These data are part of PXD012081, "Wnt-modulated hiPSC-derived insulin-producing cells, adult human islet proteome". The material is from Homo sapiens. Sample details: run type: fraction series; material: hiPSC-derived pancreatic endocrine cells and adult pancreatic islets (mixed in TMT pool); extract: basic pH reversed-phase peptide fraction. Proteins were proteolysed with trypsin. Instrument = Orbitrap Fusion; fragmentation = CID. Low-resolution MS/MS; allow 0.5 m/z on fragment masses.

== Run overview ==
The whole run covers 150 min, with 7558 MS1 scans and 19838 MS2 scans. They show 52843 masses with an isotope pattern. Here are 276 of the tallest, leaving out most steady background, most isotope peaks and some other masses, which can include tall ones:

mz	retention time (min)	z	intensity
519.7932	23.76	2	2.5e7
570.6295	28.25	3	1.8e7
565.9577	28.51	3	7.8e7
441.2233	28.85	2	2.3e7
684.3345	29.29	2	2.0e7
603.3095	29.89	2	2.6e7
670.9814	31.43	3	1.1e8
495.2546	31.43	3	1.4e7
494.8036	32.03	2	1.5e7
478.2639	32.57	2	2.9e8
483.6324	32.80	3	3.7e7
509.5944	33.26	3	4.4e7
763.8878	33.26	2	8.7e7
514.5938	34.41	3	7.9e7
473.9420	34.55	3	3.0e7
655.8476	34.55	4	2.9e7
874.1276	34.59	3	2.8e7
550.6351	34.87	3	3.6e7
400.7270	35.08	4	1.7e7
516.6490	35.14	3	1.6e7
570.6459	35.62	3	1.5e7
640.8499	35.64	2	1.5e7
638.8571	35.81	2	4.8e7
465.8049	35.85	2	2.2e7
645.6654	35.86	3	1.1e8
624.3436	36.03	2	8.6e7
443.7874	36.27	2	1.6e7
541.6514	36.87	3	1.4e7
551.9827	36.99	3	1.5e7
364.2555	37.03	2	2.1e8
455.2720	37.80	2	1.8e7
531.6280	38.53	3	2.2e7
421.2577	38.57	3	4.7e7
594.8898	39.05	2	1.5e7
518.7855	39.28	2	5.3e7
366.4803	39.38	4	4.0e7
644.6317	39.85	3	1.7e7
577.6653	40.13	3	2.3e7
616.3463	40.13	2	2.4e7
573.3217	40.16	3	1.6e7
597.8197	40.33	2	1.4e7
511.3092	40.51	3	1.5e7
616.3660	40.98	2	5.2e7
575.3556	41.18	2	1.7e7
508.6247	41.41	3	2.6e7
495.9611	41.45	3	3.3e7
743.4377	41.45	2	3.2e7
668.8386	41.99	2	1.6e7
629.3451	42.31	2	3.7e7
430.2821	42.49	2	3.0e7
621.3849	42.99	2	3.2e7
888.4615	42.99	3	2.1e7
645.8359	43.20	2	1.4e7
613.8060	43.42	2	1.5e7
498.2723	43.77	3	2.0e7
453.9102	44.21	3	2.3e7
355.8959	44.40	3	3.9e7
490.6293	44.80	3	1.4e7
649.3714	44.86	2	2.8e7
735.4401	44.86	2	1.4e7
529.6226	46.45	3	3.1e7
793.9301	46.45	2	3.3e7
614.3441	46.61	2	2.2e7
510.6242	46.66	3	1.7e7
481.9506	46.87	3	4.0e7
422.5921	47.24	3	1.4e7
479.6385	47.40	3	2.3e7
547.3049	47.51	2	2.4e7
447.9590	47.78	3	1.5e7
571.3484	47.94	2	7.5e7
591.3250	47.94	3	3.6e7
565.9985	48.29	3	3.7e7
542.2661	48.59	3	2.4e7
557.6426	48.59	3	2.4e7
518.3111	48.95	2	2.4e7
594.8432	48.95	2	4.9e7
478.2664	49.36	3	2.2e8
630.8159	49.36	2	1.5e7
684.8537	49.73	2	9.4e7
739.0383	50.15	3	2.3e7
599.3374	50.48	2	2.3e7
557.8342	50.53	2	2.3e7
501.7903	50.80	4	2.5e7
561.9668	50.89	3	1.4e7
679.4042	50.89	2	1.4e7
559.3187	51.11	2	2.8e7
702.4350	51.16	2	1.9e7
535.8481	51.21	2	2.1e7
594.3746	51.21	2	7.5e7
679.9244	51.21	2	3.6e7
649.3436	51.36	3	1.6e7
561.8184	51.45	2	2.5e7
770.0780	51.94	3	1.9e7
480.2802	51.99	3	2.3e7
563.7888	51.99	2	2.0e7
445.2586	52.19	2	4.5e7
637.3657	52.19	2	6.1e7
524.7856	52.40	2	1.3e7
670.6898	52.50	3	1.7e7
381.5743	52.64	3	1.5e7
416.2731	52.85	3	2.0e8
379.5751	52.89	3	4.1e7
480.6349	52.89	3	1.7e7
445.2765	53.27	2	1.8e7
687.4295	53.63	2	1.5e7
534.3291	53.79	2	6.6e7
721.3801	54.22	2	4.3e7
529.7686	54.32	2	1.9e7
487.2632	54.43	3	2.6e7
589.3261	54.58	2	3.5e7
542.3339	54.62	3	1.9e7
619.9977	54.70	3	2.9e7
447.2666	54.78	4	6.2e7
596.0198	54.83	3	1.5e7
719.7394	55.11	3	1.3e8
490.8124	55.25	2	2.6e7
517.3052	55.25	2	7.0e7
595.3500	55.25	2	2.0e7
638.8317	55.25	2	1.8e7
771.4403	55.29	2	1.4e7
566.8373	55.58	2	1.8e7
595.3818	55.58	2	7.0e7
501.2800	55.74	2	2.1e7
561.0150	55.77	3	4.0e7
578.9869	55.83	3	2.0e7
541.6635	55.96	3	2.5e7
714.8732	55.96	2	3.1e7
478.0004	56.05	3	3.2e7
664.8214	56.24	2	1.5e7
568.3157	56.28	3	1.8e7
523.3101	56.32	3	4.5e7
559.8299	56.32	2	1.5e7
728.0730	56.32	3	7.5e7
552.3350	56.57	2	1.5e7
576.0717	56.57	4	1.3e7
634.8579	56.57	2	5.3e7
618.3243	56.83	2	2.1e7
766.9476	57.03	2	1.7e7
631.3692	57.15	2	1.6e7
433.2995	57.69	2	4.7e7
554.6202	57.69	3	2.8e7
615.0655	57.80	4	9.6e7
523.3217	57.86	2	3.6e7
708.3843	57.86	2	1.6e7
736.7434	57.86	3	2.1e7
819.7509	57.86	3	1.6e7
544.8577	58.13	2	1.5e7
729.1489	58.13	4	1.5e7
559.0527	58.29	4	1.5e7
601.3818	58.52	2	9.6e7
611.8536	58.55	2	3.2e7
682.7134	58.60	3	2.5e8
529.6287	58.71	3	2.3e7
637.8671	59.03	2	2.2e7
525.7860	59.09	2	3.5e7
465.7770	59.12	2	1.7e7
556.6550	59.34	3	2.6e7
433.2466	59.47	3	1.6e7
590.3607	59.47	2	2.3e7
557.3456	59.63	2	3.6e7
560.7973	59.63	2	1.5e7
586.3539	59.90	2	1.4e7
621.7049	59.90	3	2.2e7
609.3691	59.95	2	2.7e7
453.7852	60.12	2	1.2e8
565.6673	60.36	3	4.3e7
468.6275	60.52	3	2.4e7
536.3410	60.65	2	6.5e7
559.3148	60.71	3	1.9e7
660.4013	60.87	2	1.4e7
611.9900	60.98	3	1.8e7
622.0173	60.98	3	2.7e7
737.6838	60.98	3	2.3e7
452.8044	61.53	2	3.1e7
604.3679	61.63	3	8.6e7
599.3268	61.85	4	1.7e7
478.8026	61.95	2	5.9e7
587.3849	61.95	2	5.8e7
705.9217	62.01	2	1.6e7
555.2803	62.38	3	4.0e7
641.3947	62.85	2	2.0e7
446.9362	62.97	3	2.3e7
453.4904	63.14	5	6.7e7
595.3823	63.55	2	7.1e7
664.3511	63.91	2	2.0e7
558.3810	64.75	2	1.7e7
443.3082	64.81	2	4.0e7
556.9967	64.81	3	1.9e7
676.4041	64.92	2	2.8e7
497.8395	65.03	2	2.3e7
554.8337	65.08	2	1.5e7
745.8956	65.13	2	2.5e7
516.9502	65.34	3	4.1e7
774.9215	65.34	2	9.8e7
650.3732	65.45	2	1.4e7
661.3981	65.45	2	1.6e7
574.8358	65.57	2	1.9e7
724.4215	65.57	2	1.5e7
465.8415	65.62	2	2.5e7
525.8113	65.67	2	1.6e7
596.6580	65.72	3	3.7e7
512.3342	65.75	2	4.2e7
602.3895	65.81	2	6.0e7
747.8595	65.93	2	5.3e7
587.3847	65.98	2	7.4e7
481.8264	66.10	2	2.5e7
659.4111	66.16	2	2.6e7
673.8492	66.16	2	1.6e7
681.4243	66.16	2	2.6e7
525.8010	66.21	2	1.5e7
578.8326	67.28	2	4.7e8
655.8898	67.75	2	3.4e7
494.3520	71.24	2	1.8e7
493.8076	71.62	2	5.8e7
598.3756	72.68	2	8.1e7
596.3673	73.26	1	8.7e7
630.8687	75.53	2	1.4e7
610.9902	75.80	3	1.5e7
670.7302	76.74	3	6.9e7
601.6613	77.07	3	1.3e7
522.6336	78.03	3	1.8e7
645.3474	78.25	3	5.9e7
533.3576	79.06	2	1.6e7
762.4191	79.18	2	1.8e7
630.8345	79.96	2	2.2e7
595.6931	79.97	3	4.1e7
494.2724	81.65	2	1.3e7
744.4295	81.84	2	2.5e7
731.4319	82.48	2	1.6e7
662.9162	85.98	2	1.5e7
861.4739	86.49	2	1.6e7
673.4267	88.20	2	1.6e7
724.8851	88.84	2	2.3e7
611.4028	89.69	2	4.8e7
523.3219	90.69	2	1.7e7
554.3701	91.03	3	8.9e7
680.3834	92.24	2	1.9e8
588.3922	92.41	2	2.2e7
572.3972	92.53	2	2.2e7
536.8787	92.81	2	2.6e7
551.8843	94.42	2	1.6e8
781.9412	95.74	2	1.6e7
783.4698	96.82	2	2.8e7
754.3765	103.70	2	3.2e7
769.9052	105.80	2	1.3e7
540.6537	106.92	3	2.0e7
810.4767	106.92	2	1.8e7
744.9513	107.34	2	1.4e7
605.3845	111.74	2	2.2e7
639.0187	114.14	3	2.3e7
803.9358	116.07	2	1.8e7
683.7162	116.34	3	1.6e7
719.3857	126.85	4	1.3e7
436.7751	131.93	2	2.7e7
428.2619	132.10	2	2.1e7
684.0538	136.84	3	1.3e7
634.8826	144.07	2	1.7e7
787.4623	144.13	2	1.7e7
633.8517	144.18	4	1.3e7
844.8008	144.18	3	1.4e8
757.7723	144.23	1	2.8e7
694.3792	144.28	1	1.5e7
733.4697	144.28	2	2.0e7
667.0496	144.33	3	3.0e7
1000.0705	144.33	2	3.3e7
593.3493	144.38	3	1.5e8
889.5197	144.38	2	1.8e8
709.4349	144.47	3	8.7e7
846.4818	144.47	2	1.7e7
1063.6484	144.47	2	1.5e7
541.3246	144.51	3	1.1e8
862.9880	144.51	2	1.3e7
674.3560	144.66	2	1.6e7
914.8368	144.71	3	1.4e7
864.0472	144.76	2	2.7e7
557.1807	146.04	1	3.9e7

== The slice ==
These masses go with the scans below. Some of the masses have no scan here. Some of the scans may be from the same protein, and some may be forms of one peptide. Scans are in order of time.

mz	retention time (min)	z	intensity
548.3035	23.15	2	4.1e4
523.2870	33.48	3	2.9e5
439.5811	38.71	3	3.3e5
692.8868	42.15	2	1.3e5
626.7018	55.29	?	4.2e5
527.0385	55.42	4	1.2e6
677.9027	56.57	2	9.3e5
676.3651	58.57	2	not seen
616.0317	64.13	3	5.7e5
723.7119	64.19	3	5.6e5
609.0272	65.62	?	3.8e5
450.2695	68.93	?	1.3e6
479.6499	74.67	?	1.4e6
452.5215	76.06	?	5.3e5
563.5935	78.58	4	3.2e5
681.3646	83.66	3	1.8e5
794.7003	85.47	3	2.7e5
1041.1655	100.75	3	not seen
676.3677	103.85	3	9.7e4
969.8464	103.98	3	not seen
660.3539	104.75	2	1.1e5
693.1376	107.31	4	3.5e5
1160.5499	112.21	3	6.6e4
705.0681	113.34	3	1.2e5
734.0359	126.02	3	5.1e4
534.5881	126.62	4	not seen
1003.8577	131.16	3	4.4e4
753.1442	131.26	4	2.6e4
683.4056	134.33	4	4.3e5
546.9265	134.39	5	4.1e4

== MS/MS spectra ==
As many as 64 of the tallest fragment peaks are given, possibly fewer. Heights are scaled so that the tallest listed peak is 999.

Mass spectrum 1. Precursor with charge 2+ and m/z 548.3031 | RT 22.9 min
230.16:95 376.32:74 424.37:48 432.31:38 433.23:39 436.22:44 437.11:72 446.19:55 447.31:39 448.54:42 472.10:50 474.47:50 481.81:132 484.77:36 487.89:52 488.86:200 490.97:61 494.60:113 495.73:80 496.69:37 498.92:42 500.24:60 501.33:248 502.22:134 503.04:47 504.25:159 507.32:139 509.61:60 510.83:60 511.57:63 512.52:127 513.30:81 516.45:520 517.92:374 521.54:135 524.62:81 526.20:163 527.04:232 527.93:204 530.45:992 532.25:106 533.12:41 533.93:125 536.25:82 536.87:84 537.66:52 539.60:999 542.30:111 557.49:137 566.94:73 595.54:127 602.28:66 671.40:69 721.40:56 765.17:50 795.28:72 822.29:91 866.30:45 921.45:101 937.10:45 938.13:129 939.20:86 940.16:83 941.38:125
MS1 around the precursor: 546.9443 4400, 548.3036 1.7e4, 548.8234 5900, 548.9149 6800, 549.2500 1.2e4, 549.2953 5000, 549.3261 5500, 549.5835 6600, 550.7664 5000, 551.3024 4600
Identified fragments:
494.60 → y4
595.54 → y5
501.33 → b3
921.45 → b7
539.60 → precursor-H2O++
Ranked matches:
* [TMT6plex]-AAETYGVR, probability 99%

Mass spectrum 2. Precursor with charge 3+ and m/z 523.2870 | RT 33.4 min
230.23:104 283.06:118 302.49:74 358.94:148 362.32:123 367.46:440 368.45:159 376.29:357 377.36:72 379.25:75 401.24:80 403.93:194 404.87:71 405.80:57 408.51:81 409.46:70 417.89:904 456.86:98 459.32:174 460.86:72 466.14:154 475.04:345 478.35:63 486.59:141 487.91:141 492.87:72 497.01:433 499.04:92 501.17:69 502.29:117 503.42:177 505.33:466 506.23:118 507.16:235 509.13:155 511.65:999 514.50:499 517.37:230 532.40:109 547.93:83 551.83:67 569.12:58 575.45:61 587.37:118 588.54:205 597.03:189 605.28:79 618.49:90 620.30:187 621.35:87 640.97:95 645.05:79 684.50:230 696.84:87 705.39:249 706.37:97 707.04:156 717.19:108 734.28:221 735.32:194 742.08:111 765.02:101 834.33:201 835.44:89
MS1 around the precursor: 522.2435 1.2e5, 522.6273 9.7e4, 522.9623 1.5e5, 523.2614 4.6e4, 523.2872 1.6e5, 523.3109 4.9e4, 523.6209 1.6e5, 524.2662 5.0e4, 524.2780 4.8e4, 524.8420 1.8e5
Identified fragments: none
Ranked matches: no confident match

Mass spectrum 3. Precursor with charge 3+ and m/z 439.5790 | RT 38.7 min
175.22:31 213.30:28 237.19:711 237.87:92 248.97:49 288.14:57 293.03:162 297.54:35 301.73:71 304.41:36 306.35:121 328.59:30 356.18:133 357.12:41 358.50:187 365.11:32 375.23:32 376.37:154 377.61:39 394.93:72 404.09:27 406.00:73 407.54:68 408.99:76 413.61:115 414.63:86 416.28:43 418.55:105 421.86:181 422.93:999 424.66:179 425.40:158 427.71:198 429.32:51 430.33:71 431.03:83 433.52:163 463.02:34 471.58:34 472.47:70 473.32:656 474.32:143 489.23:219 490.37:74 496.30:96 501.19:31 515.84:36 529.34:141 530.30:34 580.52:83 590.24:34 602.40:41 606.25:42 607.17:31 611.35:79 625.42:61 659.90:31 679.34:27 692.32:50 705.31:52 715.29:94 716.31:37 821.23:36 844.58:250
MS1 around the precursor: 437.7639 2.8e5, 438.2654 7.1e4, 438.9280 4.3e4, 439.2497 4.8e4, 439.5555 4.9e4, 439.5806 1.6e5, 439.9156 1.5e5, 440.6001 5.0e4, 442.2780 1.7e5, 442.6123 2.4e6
Identified fragments:
376.37 → y1
473.32 → y2
237.19 → y2++
602.40 → y3
489.23 → b2
715.29 → b4
844.58 → b5
422.93 → b5++
358.50 → b4++ or b1
474.32 → y2 13C
490.37 → b2 13C
716.31 → b4 13C
Ranked matches:
* [TMT6plex]-QMPEEPK[TMT6plex], probability 60%

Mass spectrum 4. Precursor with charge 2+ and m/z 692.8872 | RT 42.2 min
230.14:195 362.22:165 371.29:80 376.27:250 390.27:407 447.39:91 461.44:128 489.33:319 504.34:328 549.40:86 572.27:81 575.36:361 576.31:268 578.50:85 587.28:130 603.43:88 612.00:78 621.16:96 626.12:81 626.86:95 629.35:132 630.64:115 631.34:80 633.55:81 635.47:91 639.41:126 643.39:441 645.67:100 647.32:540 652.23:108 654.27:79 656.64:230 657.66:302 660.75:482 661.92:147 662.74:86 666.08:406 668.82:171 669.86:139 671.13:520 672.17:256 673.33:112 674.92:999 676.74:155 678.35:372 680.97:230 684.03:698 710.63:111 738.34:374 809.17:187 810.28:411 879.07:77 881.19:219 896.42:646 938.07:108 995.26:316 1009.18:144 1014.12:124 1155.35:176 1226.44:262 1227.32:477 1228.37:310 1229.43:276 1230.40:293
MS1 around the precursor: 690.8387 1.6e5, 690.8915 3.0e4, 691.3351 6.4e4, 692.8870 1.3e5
Identified fragments:
376.27 → y1
447.39 → y2
504.34 → y3
575.36 → y4
738.34 → y5
896.42 → y7
995.26 → y8
390.27 → b1
489.33 → b2
647.32 → b4
810.28 → b5
629.35 → b4-H2O
362.22 → a1
461.44 → a2
684.03 → precursor-H2O++
Ranked matches:
* [TMT6plex]-C[Carbamidomethyl]VSAYAGAK[TMT6plex], probability 99%

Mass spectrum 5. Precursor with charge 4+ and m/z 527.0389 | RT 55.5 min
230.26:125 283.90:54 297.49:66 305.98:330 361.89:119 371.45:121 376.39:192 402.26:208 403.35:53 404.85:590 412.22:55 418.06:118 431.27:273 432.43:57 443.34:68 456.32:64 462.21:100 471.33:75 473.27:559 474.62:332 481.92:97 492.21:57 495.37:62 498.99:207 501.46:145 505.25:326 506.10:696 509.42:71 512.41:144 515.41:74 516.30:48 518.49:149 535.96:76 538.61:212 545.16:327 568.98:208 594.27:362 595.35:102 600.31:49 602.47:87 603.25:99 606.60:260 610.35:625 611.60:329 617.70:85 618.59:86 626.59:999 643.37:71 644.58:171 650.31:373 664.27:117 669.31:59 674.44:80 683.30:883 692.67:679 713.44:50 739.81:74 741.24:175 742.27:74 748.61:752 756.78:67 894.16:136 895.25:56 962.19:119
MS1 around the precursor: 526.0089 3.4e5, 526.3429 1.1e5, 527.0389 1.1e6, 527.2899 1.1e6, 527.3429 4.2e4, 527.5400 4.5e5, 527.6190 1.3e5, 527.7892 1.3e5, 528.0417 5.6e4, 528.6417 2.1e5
Identified fragments:
402.26 → y3
473.27 → y4
610.35 → y5
741.24 → y6
371.45 → y6++
404.85 → y8+++
664.27 → y9++
692.67 → y10++
462.21 → y10+++
431.27 → b3
594.27 → b4
626.59 → b8++
748.61 → b10++
545.16 → b11+++
568.98 → b12+++
644.58 → b14+++
606.60 → y8++ or b13+++
403.35 → y3 13C
432.43 → b3 13C
595.35 → b4 13C
742.27 → y6 13C
Ranked matches:
* [TMT6plex]-GSGYQGDK[TMT6plex]IMHAINR, probability 99%

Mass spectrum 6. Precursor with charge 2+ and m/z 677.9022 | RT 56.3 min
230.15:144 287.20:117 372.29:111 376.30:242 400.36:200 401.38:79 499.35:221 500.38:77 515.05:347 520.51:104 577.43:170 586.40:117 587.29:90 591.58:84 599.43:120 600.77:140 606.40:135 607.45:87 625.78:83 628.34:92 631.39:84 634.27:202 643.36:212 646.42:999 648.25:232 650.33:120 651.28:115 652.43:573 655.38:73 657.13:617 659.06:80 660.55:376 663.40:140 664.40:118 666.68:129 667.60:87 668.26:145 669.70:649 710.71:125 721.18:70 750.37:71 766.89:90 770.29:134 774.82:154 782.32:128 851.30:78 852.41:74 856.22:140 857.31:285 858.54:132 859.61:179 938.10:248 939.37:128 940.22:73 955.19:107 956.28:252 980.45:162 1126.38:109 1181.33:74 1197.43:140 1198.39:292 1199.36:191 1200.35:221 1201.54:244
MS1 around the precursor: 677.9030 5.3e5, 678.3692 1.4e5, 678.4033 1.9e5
Identified fragments:
376.30 → y1
606.40 → y3
287.20 → b1
400.36 → b2
499.35 → b3
586.40 → b4
372.29 → a2
500.38 → b3 13C
Ranked matches:
* [TMT6plex]-GIVSYTEK[TMT6plex], probability 70%

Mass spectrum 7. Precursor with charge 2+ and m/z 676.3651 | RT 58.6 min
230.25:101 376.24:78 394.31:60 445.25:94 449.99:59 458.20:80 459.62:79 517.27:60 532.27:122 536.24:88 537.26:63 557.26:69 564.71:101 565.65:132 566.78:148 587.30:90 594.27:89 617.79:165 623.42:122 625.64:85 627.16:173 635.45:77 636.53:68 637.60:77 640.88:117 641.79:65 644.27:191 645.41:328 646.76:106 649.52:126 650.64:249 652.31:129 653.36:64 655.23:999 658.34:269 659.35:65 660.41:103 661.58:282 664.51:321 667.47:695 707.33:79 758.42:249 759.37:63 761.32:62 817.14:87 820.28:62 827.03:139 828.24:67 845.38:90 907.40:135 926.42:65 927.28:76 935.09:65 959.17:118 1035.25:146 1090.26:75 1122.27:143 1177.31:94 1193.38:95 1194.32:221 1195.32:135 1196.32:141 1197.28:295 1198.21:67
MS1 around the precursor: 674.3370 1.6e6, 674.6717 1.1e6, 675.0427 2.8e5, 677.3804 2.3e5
Identified fragments:
594.27 → y5
707.33 → y6
820.28 → y7
907.40 → y8
445.25 → b3
532.27 → b4
645.41 → b5
758.42 → b6
845.38 → b7
376.24 → y3-NH3
667.47 → precursor-H2O++
759.37 → b6 13C
Ranked matches:
* [TMT6plex]-SGASLLSNMSR, probability 99%

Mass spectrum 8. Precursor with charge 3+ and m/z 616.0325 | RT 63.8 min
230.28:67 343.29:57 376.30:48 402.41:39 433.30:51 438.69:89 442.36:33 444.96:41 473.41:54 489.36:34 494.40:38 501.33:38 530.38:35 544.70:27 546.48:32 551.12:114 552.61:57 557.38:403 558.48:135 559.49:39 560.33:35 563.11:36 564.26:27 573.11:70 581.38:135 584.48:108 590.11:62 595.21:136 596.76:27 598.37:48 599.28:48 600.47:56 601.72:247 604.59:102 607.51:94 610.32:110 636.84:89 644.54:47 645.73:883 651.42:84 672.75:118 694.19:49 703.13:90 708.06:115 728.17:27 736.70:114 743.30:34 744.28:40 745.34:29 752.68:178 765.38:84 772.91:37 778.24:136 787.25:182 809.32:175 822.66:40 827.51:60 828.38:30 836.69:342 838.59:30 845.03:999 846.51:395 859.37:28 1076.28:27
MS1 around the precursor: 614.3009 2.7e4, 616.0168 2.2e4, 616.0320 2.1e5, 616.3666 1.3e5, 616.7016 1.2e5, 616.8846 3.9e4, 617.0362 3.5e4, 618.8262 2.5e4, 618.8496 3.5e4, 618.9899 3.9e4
Identified fragments:
552.61 → y8++
601.72 → y9++
645.73 → y10++
703.13 → y11++
752.68 → y12++
343.29 → b1
442.36 → b2
557.38 → b3
644.54 → b4
551.12 → b6++
672.75 → b8++
708.06 → b9++
736.70 → b10++
787.25 → b11++
836.69 → b12++
778.24 → b11-H2O++
636.84 → y10-NH3++ or y10-H2O++
610.32 → precursor-H2O+++
558.48 → b3 13C
Ranked matches:
* [TMT6plex]-LVDSVK[TMT6plex]ENAGTVR, probability 99%

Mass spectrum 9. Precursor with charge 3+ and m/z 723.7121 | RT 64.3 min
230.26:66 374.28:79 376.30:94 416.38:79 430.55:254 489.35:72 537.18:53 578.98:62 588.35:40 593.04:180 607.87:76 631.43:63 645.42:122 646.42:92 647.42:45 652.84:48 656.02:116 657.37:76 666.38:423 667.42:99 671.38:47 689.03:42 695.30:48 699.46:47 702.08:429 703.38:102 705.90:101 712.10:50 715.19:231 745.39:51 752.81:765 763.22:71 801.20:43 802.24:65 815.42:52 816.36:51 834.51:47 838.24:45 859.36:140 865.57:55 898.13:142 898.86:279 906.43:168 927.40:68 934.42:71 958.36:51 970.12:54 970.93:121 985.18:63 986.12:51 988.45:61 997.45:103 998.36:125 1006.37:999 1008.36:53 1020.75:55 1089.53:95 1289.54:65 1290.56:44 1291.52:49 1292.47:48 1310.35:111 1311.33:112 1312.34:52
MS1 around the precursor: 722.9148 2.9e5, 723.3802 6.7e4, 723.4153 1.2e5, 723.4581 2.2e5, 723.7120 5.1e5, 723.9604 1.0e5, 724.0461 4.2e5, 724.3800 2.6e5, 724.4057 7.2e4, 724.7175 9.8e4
Identified fragments:
838.24 → y7
985.18 → y8
1310.35 → y11
656.02 → y11++
859.36 → b5
430.55 → b5++
593.04 → b8++
752.81 → b11++
998.36 → b15++
763.22 → y6-H2O
666.38 → b9++ or y5
898.13 → y14++ or b13++
1311.33 → y11 13C
Ranked matches:
* [TMT6plex]-SGAGK[TMT6plex]PPMFGDYEAQR, probability 99%

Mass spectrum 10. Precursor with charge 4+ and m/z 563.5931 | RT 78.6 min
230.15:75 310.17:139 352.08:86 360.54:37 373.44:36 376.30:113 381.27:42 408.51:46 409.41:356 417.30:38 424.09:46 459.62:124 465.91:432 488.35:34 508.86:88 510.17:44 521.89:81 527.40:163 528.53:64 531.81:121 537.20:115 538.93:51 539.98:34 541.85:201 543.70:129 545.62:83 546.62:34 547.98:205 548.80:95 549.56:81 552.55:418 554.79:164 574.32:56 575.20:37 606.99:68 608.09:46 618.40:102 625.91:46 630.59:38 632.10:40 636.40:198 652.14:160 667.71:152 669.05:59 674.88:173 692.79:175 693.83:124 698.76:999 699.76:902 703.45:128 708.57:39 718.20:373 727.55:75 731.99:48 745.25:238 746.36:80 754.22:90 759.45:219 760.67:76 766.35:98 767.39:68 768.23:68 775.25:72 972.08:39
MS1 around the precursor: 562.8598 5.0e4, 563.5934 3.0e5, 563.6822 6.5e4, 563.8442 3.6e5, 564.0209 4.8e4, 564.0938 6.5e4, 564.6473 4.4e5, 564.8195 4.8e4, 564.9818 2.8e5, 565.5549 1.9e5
Identified fragments:
376.30 → y1
508.86 → y5++
574.32 → y6++
718.20 → y9++
352.08 → b2++
409.41 → b3++
488.35 → b5++
552.55 → b6++
618.40 → b7++
703.45 → b9++
459.62 → y4++ or b4++
667.71 → y8++ or b8++
Ranked matches:
* [TMT6plex]-DK[TMT6plex]DTGEMVALK[TMT6plex]K[TMT6plex], probability 99%

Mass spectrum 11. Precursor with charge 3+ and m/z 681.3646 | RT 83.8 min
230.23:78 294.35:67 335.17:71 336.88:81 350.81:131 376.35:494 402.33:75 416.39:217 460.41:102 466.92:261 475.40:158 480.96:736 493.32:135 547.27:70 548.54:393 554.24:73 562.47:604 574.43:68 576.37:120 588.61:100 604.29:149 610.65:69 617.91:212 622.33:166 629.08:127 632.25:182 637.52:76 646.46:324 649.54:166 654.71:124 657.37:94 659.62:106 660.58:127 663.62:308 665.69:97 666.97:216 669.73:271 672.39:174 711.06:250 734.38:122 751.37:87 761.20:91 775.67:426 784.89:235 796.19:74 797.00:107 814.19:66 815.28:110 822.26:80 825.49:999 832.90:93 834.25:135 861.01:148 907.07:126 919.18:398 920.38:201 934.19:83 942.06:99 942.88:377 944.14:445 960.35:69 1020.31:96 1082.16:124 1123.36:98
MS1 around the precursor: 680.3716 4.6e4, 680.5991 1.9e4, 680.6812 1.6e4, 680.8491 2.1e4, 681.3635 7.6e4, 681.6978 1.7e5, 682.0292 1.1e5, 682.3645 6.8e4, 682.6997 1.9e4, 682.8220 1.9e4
Identified fragments:
493.32 → y4
622.33 → y5
751.37 → y6
376.35 → y6++
822.26 → y7
919.18 → y8
460.41 → y8++
294.35 → b1++
350.81 → b2++
416.39 → b3++
960.35 → b4
480.96 → b4++
562.47 → b5++
646.46 → b7++
711.06 → b8++
775.67 → b9++
832.90 → b10++
861.01 → b11++
604.29 → y5-H2O
637.52 → b7-H2O++
920.38 → y8 13C
Ranked matches:
* [TMT6plex]-K[TMT6plex]LMEYPAEENGFR, probability 99%

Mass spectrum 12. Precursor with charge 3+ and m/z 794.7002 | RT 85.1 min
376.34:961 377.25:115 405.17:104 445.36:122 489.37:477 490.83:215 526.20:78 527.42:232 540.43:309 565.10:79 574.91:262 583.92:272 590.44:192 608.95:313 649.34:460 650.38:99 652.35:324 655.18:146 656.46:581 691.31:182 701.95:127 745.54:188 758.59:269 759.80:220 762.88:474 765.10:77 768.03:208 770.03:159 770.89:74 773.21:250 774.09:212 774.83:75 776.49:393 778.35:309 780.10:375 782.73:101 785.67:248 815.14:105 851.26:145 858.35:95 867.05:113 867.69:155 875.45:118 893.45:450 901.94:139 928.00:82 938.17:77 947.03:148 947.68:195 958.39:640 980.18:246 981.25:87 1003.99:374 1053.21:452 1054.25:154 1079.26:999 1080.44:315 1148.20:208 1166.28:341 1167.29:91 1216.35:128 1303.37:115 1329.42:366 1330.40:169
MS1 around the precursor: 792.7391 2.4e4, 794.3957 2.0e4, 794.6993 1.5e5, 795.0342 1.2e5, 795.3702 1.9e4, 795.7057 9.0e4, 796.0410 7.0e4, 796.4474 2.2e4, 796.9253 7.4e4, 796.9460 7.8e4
Identified fragments:
376.34 → y1
489.37 → y2
649.34 → y3
778.35 → y4
893.45 → y5
1053.21 → y6
527.42 → y6++
1216.35 → y7
608.95 → y7++
1303.37 → y8
652.35 → y8++
701.95 → y9++
691.31 → b4
851.26 → b5
980.18 → b6
1079.26 → b7
540.43 → b7++
1166.28 → b8
583.92 → b8++
1329.42 → b9
745.54 → b10++
867.69 → b12++
947.68 → b13++
1003.99 → b14++
574.91 → b8-H2O++
656.46 → b9-H2O++
858.35 → b12-H2O++
377.25 → y1 13C
650.38 → y3 13C
981.25 → b6 13C
1054.25 → y6 13C
1080.44 → b7 13C
1167.29 → b8 13C
1330.40 → b9 13C
Ranked matches:
* [TMT6plex]-TC[Carbamidomethyl]VTC[Carbamidomethyl]EVSYC[Carbamidomethyl]DEC[Carbamidomethyl]LK[TMT6plex], probability 99%

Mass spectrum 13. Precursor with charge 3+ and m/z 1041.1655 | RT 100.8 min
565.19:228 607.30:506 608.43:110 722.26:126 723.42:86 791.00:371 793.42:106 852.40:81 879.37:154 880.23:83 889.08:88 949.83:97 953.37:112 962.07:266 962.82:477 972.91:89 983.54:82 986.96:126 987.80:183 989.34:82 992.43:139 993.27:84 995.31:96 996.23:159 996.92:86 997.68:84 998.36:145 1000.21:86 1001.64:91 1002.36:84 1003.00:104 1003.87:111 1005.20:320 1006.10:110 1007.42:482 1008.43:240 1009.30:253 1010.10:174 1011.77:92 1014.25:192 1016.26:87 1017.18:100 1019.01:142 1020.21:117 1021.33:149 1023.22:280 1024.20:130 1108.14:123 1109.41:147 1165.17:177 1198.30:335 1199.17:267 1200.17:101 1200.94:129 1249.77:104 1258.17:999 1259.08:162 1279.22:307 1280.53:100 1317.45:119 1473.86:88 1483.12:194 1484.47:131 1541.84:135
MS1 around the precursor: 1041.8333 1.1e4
Identified fragments:
607.30 → y3
722.26 → y4
793.42 → y5
791.00 → y9++
962.82 → y13++
1279.22 → y20++
565.19 → b3
879.37 → b7
1198.30 → b10
949.83 → b15++
1007.42 → b16++
1165.17 → b18++
1258.17 → b20++
608.43 → y3 13C
880.23 → b7 13C
1199.17 → b10 13C
Ranked matches:
* [TMT6plex]-GYDSAGVGFDGGNDK[TMT6plex]DWEAN[Deamidated]AC[Carbamidomethyl]K[TMT6plex], probability 99%

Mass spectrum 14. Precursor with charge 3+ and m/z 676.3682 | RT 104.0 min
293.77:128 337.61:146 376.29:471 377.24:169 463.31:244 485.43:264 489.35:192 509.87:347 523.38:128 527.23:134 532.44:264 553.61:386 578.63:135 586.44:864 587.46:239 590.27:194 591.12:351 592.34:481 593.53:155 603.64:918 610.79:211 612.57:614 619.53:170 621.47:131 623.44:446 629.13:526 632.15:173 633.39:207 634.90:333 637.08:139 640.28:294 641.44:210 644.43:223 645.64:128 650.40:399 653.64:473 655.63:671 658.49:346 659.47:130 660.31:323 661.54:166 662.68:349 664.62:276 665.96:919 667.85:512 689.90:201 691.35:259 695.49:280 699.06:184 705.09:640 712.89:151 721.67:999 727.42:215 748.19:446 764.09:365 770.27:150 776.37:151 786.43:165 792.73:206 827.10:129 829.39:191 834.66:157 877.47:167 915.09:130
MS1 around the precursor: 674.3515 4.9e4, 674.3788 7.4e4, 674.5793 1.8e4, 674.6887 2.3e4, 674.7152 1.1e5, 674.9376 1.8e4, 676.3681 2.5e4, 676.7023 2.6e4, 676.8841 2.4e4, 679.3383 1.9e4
Identified fragments:
376.29 → y1
489.35 → y2
586.44 → y3
786.43 → y5
632.15 → y9++
660.31 → y10++
527.23 → b7++
621.47 → b9++
721.67 → b11++
377.24 → y1 13C
587.46 → y3 13C
Ranked matches:
* [TMT6plex]-YISDGQC[Carbamidomethyl]TSISPLK[TMT6plex], probability 90%

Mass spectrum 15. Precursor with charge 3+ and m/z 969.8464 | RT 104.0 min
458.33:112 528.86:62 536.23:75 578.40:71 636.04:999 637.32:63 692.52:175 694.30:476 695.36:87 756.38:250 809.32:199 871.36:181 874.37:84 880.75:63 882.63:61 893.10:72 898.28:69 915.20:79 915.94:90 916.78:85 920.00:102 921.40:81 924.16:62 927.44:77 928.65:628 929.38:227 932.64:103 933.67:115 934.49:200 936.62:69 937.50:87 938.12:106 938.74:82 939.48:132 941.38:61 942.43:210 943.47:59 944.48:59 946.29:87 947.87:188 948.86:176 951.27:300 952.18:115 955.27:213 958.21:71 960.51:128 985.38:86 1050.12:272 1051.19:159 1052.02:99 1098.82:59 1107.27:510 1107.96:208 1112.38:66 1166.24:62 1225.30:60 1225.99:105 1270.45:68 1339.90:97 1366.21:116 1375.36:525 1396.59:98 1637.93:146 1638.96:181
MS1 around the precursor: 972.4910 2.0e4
Identified fragments:
536.23 → y2
637.32 → y3
694.30 → y4
809.32 → y5
1396.59 → y10
1637.93 → y12
1225.99 → y18++
458.33 → b2
528.86 → b6++
578.40 → b7++
1270.45 → b8
636.04 → b8++
692.52 → b9++
756.38 → b10++
871.36 → b12++
928.65 → b13++
985.38 → b14++
1050.12 → b15++
1107.27 → b16++
921.40 → y6-NH3
920.00 → b13-H2O++
695.36 → y4 13C
1638.96 → y12 13C
Ranked matches:
* [TMT6plex]-VEGPSK[TMT6plex]VDIQTEDLEDGTC[Carbamidomethyl]K[TMT6plex], probability 99%

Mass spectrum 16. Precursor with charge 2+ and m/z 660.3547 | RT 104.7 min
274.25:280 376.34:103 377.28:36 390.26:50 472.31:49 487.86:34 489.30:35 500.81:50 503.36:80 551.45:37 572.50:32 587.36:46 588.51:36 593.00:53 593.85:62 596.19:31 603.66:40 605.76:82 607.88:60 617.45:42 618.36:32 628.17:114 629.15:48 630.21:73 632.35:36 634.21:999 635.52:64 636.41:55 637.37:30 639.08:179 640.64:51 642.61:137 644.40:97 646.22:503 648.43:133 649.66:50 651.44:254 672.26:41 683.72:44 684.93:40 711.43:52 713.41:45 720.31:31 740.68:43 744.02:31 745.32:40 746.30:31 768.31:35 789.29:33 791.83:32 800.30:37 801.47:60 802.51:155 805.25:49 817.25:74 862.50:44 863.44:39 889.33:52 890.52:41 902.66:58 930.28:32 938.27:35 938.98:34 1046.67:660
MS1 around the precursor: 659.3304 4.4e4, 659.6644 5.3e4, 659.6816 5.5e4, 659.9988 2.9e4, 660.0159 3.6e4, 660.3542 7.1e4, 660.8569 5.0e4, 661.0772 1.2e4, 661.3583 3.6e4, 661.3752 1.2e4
Identified fragments:
274.25 → y2
390.26 → b1
713.41 → b4
1046.67 → b7
572.50 → a3
651.44 → precursor-H2O++
Ranked matches:
* [TMT6plex]-C[Carbamidomethyl]LPLSMDVR, probability 98%

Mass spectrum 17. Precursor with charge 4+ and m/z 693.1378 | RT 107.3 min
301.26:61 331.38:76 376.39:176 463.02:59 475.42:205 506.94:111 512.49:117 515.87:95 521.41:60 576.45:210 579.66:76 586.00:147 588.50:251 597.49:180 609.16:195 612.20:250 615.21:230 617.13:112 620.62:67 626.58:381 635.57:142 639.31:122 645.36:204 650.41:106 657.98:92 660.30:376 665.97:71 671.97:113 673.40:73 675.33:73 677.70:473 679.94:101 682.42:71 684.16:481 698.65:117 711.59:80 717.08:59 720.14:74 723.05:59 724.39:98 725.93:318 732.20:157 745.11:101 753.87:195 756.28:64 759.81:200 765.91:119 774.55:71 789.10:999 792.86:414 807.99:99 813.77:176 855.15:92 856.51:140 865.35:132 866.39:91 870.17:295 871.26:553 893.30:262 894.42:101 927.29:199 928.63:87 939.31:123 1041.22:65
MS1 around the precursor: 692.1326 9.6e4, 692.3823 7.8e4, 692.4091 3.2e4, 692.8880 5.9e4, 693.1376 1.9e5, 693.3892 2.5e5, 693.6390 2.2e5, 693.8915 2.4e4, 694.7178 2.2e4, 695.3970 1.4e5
Identified fragments:
376.39 → y1
475.42 → y2
576.45 → y3
677.70 → y4
515.87 → y7++
597.49 → y8++
331.38 → b1
724.39 → b9++
789.10 → b10++
939.31 → b12++
626.58 → b12+++
660.30 → b13+++
698.65 → b14+++
774.55 → y5-H2O
792.86 → y5 or b17-H2O+++
Ranked matches:
* [TMT6plex]-TPALISDYK[TMT6plex]EYHTDTTVK[TMT6plex], probability 99%

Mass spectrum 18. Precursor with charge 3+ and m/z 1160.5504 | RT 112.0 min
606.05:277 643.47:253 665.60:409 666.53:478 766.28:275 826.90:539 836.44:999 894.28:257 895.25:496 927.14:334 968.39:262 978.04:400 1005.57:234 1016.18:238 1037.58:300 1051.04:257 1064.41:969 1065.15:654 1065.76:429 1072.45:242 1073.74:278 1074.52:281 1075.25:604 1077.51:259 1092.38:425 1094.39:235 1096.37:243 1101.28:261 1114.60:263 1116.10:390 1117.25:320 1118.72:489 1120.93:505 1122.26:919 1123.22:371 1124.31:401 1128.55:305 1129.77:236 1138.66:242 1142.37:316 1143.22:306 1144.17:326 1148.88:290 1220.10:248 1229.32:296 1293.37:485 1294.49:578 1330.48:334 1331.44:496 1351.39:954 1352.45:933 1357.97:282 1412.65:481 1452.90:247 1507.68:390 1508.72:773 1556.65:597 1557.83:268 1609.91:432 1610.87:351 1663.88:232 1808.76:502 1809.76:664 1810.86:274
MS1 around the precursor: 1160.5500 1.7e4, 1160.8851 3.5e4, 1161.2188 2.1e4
Identified fragments:
766.28 → y7
895.25 → y8
1294.49 → y12
1351.39 → y13
1507.68 → y15
1808.76 → y18
1075.25 → y21++
1293.37 → y25++
894.28 → b7
1092.38 → b9
1229.32 → b10
1330.48 → b11
665.60 → b11++
1064.41 → b19++
1352.45 → y13 13C
1809.76 → y18 13C
Ranked matches:
* [TMT6plex]-SASAC[Carbamidomethyl]STPTHTPQDSLTGVGGDVQEAFAQSSR selected as M+1, probability 80%
* [TMT6plex]-SASAC[Carbamidomethyl]STPTHTPQ[Deamidated]DSLTGVGGDVQEAFAQSSR, probability 5%

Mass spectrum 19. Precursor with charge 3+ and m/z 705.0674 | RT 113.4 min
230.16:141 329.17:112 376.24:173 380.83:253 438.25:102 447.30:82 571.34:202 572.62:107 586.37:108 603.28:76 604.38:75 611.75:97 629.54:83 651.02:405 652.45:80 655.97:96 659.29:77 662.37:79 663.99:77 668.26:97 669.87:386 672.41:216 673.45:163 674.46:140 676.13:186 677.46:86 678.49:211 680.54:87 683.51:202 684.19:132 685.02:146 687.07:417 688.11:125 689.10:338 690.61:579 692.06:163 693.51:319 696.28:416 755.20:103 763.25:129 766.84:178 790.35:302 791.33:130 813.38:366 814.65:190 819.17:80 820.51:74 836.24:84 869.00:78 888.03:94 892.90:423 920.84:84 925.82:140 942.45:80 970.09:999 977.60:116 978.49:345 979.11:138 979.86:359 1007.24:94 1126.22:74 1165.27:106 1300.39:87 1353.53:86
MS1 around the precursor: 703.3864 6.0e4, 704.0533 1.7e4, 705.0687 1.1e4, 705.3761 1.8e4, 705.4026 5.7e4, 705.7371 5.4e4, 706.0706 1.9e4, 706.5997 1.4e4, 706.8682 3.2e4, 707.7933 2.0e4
Identified fragments:
380.83 → y4++
438.25 → y5++
651.02 → y9++
836.24 → y12++
892.90 → y13++
329.17 → b1
571.34 → b3
813.38 → b5
1353.53 → b10
677.46 → b10++
970.09 → b13++
672.41 → a4
Ranked matches:
* [TMT6plex]-VIEEIPQAEDK[TMT6plex]LDR, probability 95%

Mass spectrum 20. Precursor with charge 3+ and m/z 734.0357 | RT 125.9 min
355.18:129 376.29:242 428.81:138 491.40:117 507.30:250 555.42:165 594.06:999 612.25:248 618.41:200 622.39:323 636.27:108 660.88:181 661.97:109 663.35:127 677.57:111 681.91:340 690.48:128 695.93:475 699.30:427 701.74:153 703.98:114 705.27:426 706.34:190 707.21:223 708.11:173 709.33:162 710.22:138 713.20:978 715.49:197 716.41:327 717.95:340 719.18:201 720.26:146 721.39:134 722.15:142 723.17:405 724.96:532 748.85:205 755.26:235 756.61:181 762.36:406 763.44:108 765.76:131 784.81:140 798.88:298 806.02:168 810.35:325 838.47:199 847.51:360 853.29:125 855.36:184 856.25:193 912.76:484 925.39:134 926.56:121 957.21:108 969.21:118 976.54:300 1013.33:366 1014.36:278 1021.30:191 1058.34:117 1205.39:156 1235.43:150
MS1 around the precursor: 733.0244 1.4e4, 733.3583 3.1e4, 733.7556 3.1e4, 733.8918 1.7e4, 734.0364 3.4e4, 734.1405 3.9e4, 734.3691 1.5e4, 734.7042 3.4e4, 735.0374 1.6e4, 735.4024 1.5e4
Identified fragments:
376.29 → y1
507.30 → y2
636.27 → y3
723.17 → y4
810.35 → y5
355.18 → b4++
856.25 → b5
428.81 → b5++
594.06 → b8++
622.39 → b9++
695.93 → b10++
847.51 → b13++
912.76 → b14++
838.47 → b5-H2O or b13-H2O++
Ranked matches:
* [TMT6plex]-DHNIFLC[Carbamidomethyl]GGFSSEMK[TMT6plex], probability 99%

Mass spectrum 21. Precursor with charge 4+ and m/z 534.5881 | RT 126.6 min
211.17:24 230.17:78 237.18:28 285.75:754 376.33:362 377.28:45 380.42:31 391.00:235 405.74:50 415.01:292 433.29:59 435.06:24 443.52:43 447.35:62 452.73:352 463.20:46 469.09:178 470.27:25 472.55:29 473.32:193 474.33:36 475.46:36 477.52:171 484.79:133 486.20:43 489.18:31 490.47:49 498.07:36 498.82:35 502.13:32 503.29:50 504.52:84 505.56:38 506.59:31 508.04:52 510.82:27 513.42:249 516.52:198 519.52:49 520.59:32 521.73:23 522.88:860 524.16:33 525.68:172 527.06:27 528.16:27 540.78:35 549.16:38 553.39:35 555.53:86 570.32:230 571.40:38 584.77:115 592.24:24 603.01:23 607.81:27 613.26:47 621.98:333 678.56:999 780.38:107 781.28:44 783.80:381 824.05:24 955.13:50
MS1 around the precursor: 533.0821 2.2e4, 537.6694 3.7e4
Identified fragments:
376.33 → y1
473.32 → y2
570.32 → y3
285.75 → y3++
780.38 → y5
391.00 → y5++
447.35 → y6++
621.98 → b6++
415.01 → b6+++
678.56 → b7++
452.73 → b7+++
783.80 → b9++
522.88 → b9+++
377.28 → y1 13C
474.33 → y2 13C
571.40 → y3 13C
781.28 → y5 13C
Ranked matches:
* [TMT6plex]-NK[TMT6plex]YQIHIPLPPK[TMT6plex], probability 99%

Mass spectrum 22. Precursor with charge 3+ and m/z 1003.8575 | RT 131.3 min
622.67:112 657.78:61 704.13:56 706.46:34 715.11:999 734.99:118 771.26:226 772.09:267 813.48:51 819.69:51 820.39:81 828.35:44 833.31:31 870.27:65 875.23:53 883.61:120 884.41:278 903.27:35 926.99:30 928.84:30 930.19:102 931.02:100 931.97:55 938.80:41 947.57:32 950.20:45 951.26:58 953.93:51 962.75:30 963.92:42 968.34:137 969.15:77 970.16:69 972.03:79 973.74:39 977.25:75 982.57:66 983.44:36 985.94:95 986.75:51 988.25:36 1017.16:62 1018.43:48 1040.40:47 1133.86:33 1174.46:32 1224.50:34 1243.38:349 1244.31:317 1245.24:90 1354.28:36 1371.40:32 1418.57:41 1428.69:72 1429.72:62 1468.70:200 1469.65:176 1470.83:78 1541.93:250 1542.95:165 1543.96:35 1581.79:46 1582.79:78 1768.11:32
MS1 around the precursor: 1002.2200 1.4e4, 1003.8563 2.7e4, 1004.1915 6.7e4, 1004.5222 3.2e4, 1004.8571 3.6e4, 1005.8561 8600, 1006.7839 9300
Identified fragments:
704.13 → y6
833.31 → y7
930.19 → y8
1243.38 → y11
622.67 → y11++
1468.70 → y13
734.99 → y13++
1581.79 → y14
813.48 → b3
1428.69 → b8
715.11 → b8++
1541.93 → b9
771.26 → b9++
820.39 → b10++
884.41 → b11++
1040.40 → b14++
1224.50 → b18++
1244.31 → y11 13C
1429.72 → b8 13C
1469.65 → y13 13C
1542.95 → b9 13C
Ranked matches:
* [TMT6plex]-LK[TMT6plex]LPNC[Carbamidomethyl]EDLPQPESPEAANC[Carbamidomethyl]IR, probability 99%

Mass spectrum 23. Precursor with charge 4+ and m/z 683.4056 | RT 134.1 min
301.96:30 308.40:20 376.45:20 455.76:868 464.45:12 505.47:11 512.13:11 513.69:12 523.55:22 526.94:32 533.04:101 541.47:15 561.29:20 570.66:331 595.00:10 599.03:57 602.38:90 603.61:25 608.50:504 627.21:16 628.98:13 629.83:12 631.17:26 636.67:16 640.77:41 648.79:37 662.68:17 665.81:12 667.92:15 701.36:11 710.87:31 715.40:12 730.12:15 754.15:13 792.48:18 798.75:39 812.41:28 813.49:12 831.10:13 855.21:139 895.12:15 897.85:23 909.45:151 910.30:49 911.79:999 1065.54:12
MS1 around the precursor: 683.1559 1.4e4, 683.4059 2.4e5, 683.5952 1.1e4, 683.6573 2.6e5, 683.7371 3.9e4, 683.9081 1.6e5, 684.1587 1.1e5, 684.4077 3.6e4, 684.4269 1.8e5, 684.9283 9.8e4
Identified fragments:
376.45 → y1
602.38 → y3
301.96 → y3++
812.41 → y5
909.45 → y6
455.76 → y6++
648.79 → y15+++
523.55 → b5++
631.17 → b7++
798.75 → b10++
533.04 → b10+++
855.21 → b11++
570.66 → b11+++
911.79 → b12++
608.50 → b12+++
813.49 → y5 13C
910.30 → y6 13C
Ranked matches:
* [TMT6plex]-SK[TMT6plex]LEESQPTHLIPPLPEK[TMT6plex], probability 99%

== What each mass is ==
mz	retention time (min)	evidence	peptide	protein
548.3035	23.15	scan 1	[TMT6plex]-AAETYGVR	TAGLN3
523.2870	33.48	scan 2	unknown	-
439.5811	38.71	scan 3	[TMT6plex]-QMPEEPK[TMT6plex] (uncertain)	-
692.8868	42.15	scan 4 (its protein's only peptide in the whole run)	[TMT6plex]-C[Carbamidomethyl]VSAYAGAK[TMT6plex]	LIPE (rests on one peptide)
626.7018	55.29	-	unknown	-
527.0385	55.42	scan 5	[TMT6plex]-GSGYQGDK[TMT6plex]IMHAINR	DPP4
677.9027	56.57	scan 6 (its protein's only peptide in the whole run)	[TMT6plex]-GIVSYTEK[TMT6plex] (uncertain)	PREPL, if the peptide is right (rests on one peptide)
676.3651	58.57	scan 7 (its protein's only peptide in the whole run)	[TMT6plex]-SGASLLSNMSR	PKP1 (rests on one peptide)
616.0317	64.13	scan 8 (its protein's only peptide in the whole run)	[TMT6plex]-LVDSVK[TMT6plex]ENAGTVR	PELO (rests on one peptide)
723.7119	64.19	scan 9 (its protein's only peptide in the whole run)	[TMT6plex]-SGAGK[TMT6plex]PPMFGDYEAQR	ALG6 (rests on one peptide)
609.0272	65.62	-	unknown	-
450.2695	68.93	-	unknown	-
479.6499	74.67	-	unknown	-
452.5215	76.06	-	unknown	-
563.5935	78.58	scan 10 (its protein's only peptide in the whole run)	[TMT6plex]-DK[TMT6plex]DTGEMVALK[TMT6plex]K[TMT6plex]	CDK13 (rests on one peptide)
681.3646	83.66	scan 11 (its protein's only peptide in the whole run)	[TMT6plex]-K[TMT6plex]LMEYPAEENGFR	ATG5 (rests on one peptide)
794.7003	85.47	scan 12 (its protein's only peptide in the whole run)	[TMT6plex]-TC[Carbamidomethyl]VTC[Carbamidomethyl]EVSYC[Carbamidomethyl]DEC[Carbamidomethyl]LK[TMT6plex]	MID1 (rests on one peptide)
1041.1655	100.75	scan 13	[TMT6plex]-GYDSAGVGFDGGNDK[TMT6plex]DWEAN[Deamidated]AC[Carbamidomethyl]K[TMT6plex]	GFPT1
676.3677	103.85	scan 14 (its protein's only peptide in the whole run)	[TMT6plex]-YISDGQC[Carbamidomethyl]TSISPLK[TMT6plex]	SOSTDC1 (rests on one peptide)
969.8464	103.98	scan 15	[TMT6plex]-VEGPSK[TMT6plex]VDIQTEDLEDGTC[Carbamidomethyl]K[TMT6plex]	FLNB
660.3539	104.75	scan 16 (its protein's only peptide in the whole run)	[TMT6plex]-C[Carbamidomethyl]LPLSMDVR	DECR2 (rests on one peptide)
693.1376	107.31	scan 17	[TMT6plex]-TPALISDYK[TMT6plex]EYHTDTTVK[TMT6plex]	TOP2B
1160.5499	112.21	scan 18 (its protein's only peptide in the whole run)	[TMT6plex]-SASAC[Carbamidomethyl]STPTHTPQDSLTGVGGDVQEAFAQSSR selected as M+1 (uncertain)	DTNA (rests on one peptide)
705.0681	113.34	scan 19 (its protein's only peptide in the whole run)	[TMT6plex]-VIEEIPQAEDK[TMT6plex]LDR	TNFRSF21 (rests on one peptide)
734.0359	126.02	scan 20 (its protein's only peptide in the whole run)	[TMT6plex]-DHNIFLC[Carbamidomethyl]GGFSSEMK[TMT6plex]	WDR25 (rests on one peptide)
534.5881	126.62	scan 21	[TMT6plex]-NK[TMT6plex]YQIHIPLPPK[TMT6plex]	PSMC2
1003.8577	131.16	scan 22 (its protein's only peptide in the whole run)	[TMT6plex]-LK[TMT6plex]LPNC[Carbamidomethyl]EDLPQPESPEAANC[Carbamidomethyl]IR	ROR1 (rests on one peptide)
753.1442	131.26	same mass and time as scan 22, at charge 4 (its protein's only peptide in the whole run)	[TMT6plex]-LK[TMT6plex]LPNC[Carbamidomethyl]EDLPQPESPEAANC[Carbamidomethyl]IR	ROR1 (rests on one peptide)
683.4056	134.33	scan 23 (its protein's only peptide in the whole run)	[TMT6plex]-SK[TMT6plex]LEESQPTHLIPPLPEK[TMT6plex]	SNX30 (rests on one peptide)
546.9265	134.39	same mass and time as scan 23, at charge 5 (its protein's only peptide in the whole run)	[TMT6plex]-SK[TMT6plex]LEESQPTHLIPPLPEK[TMT6plex]	SNX30 (rests on one peptide)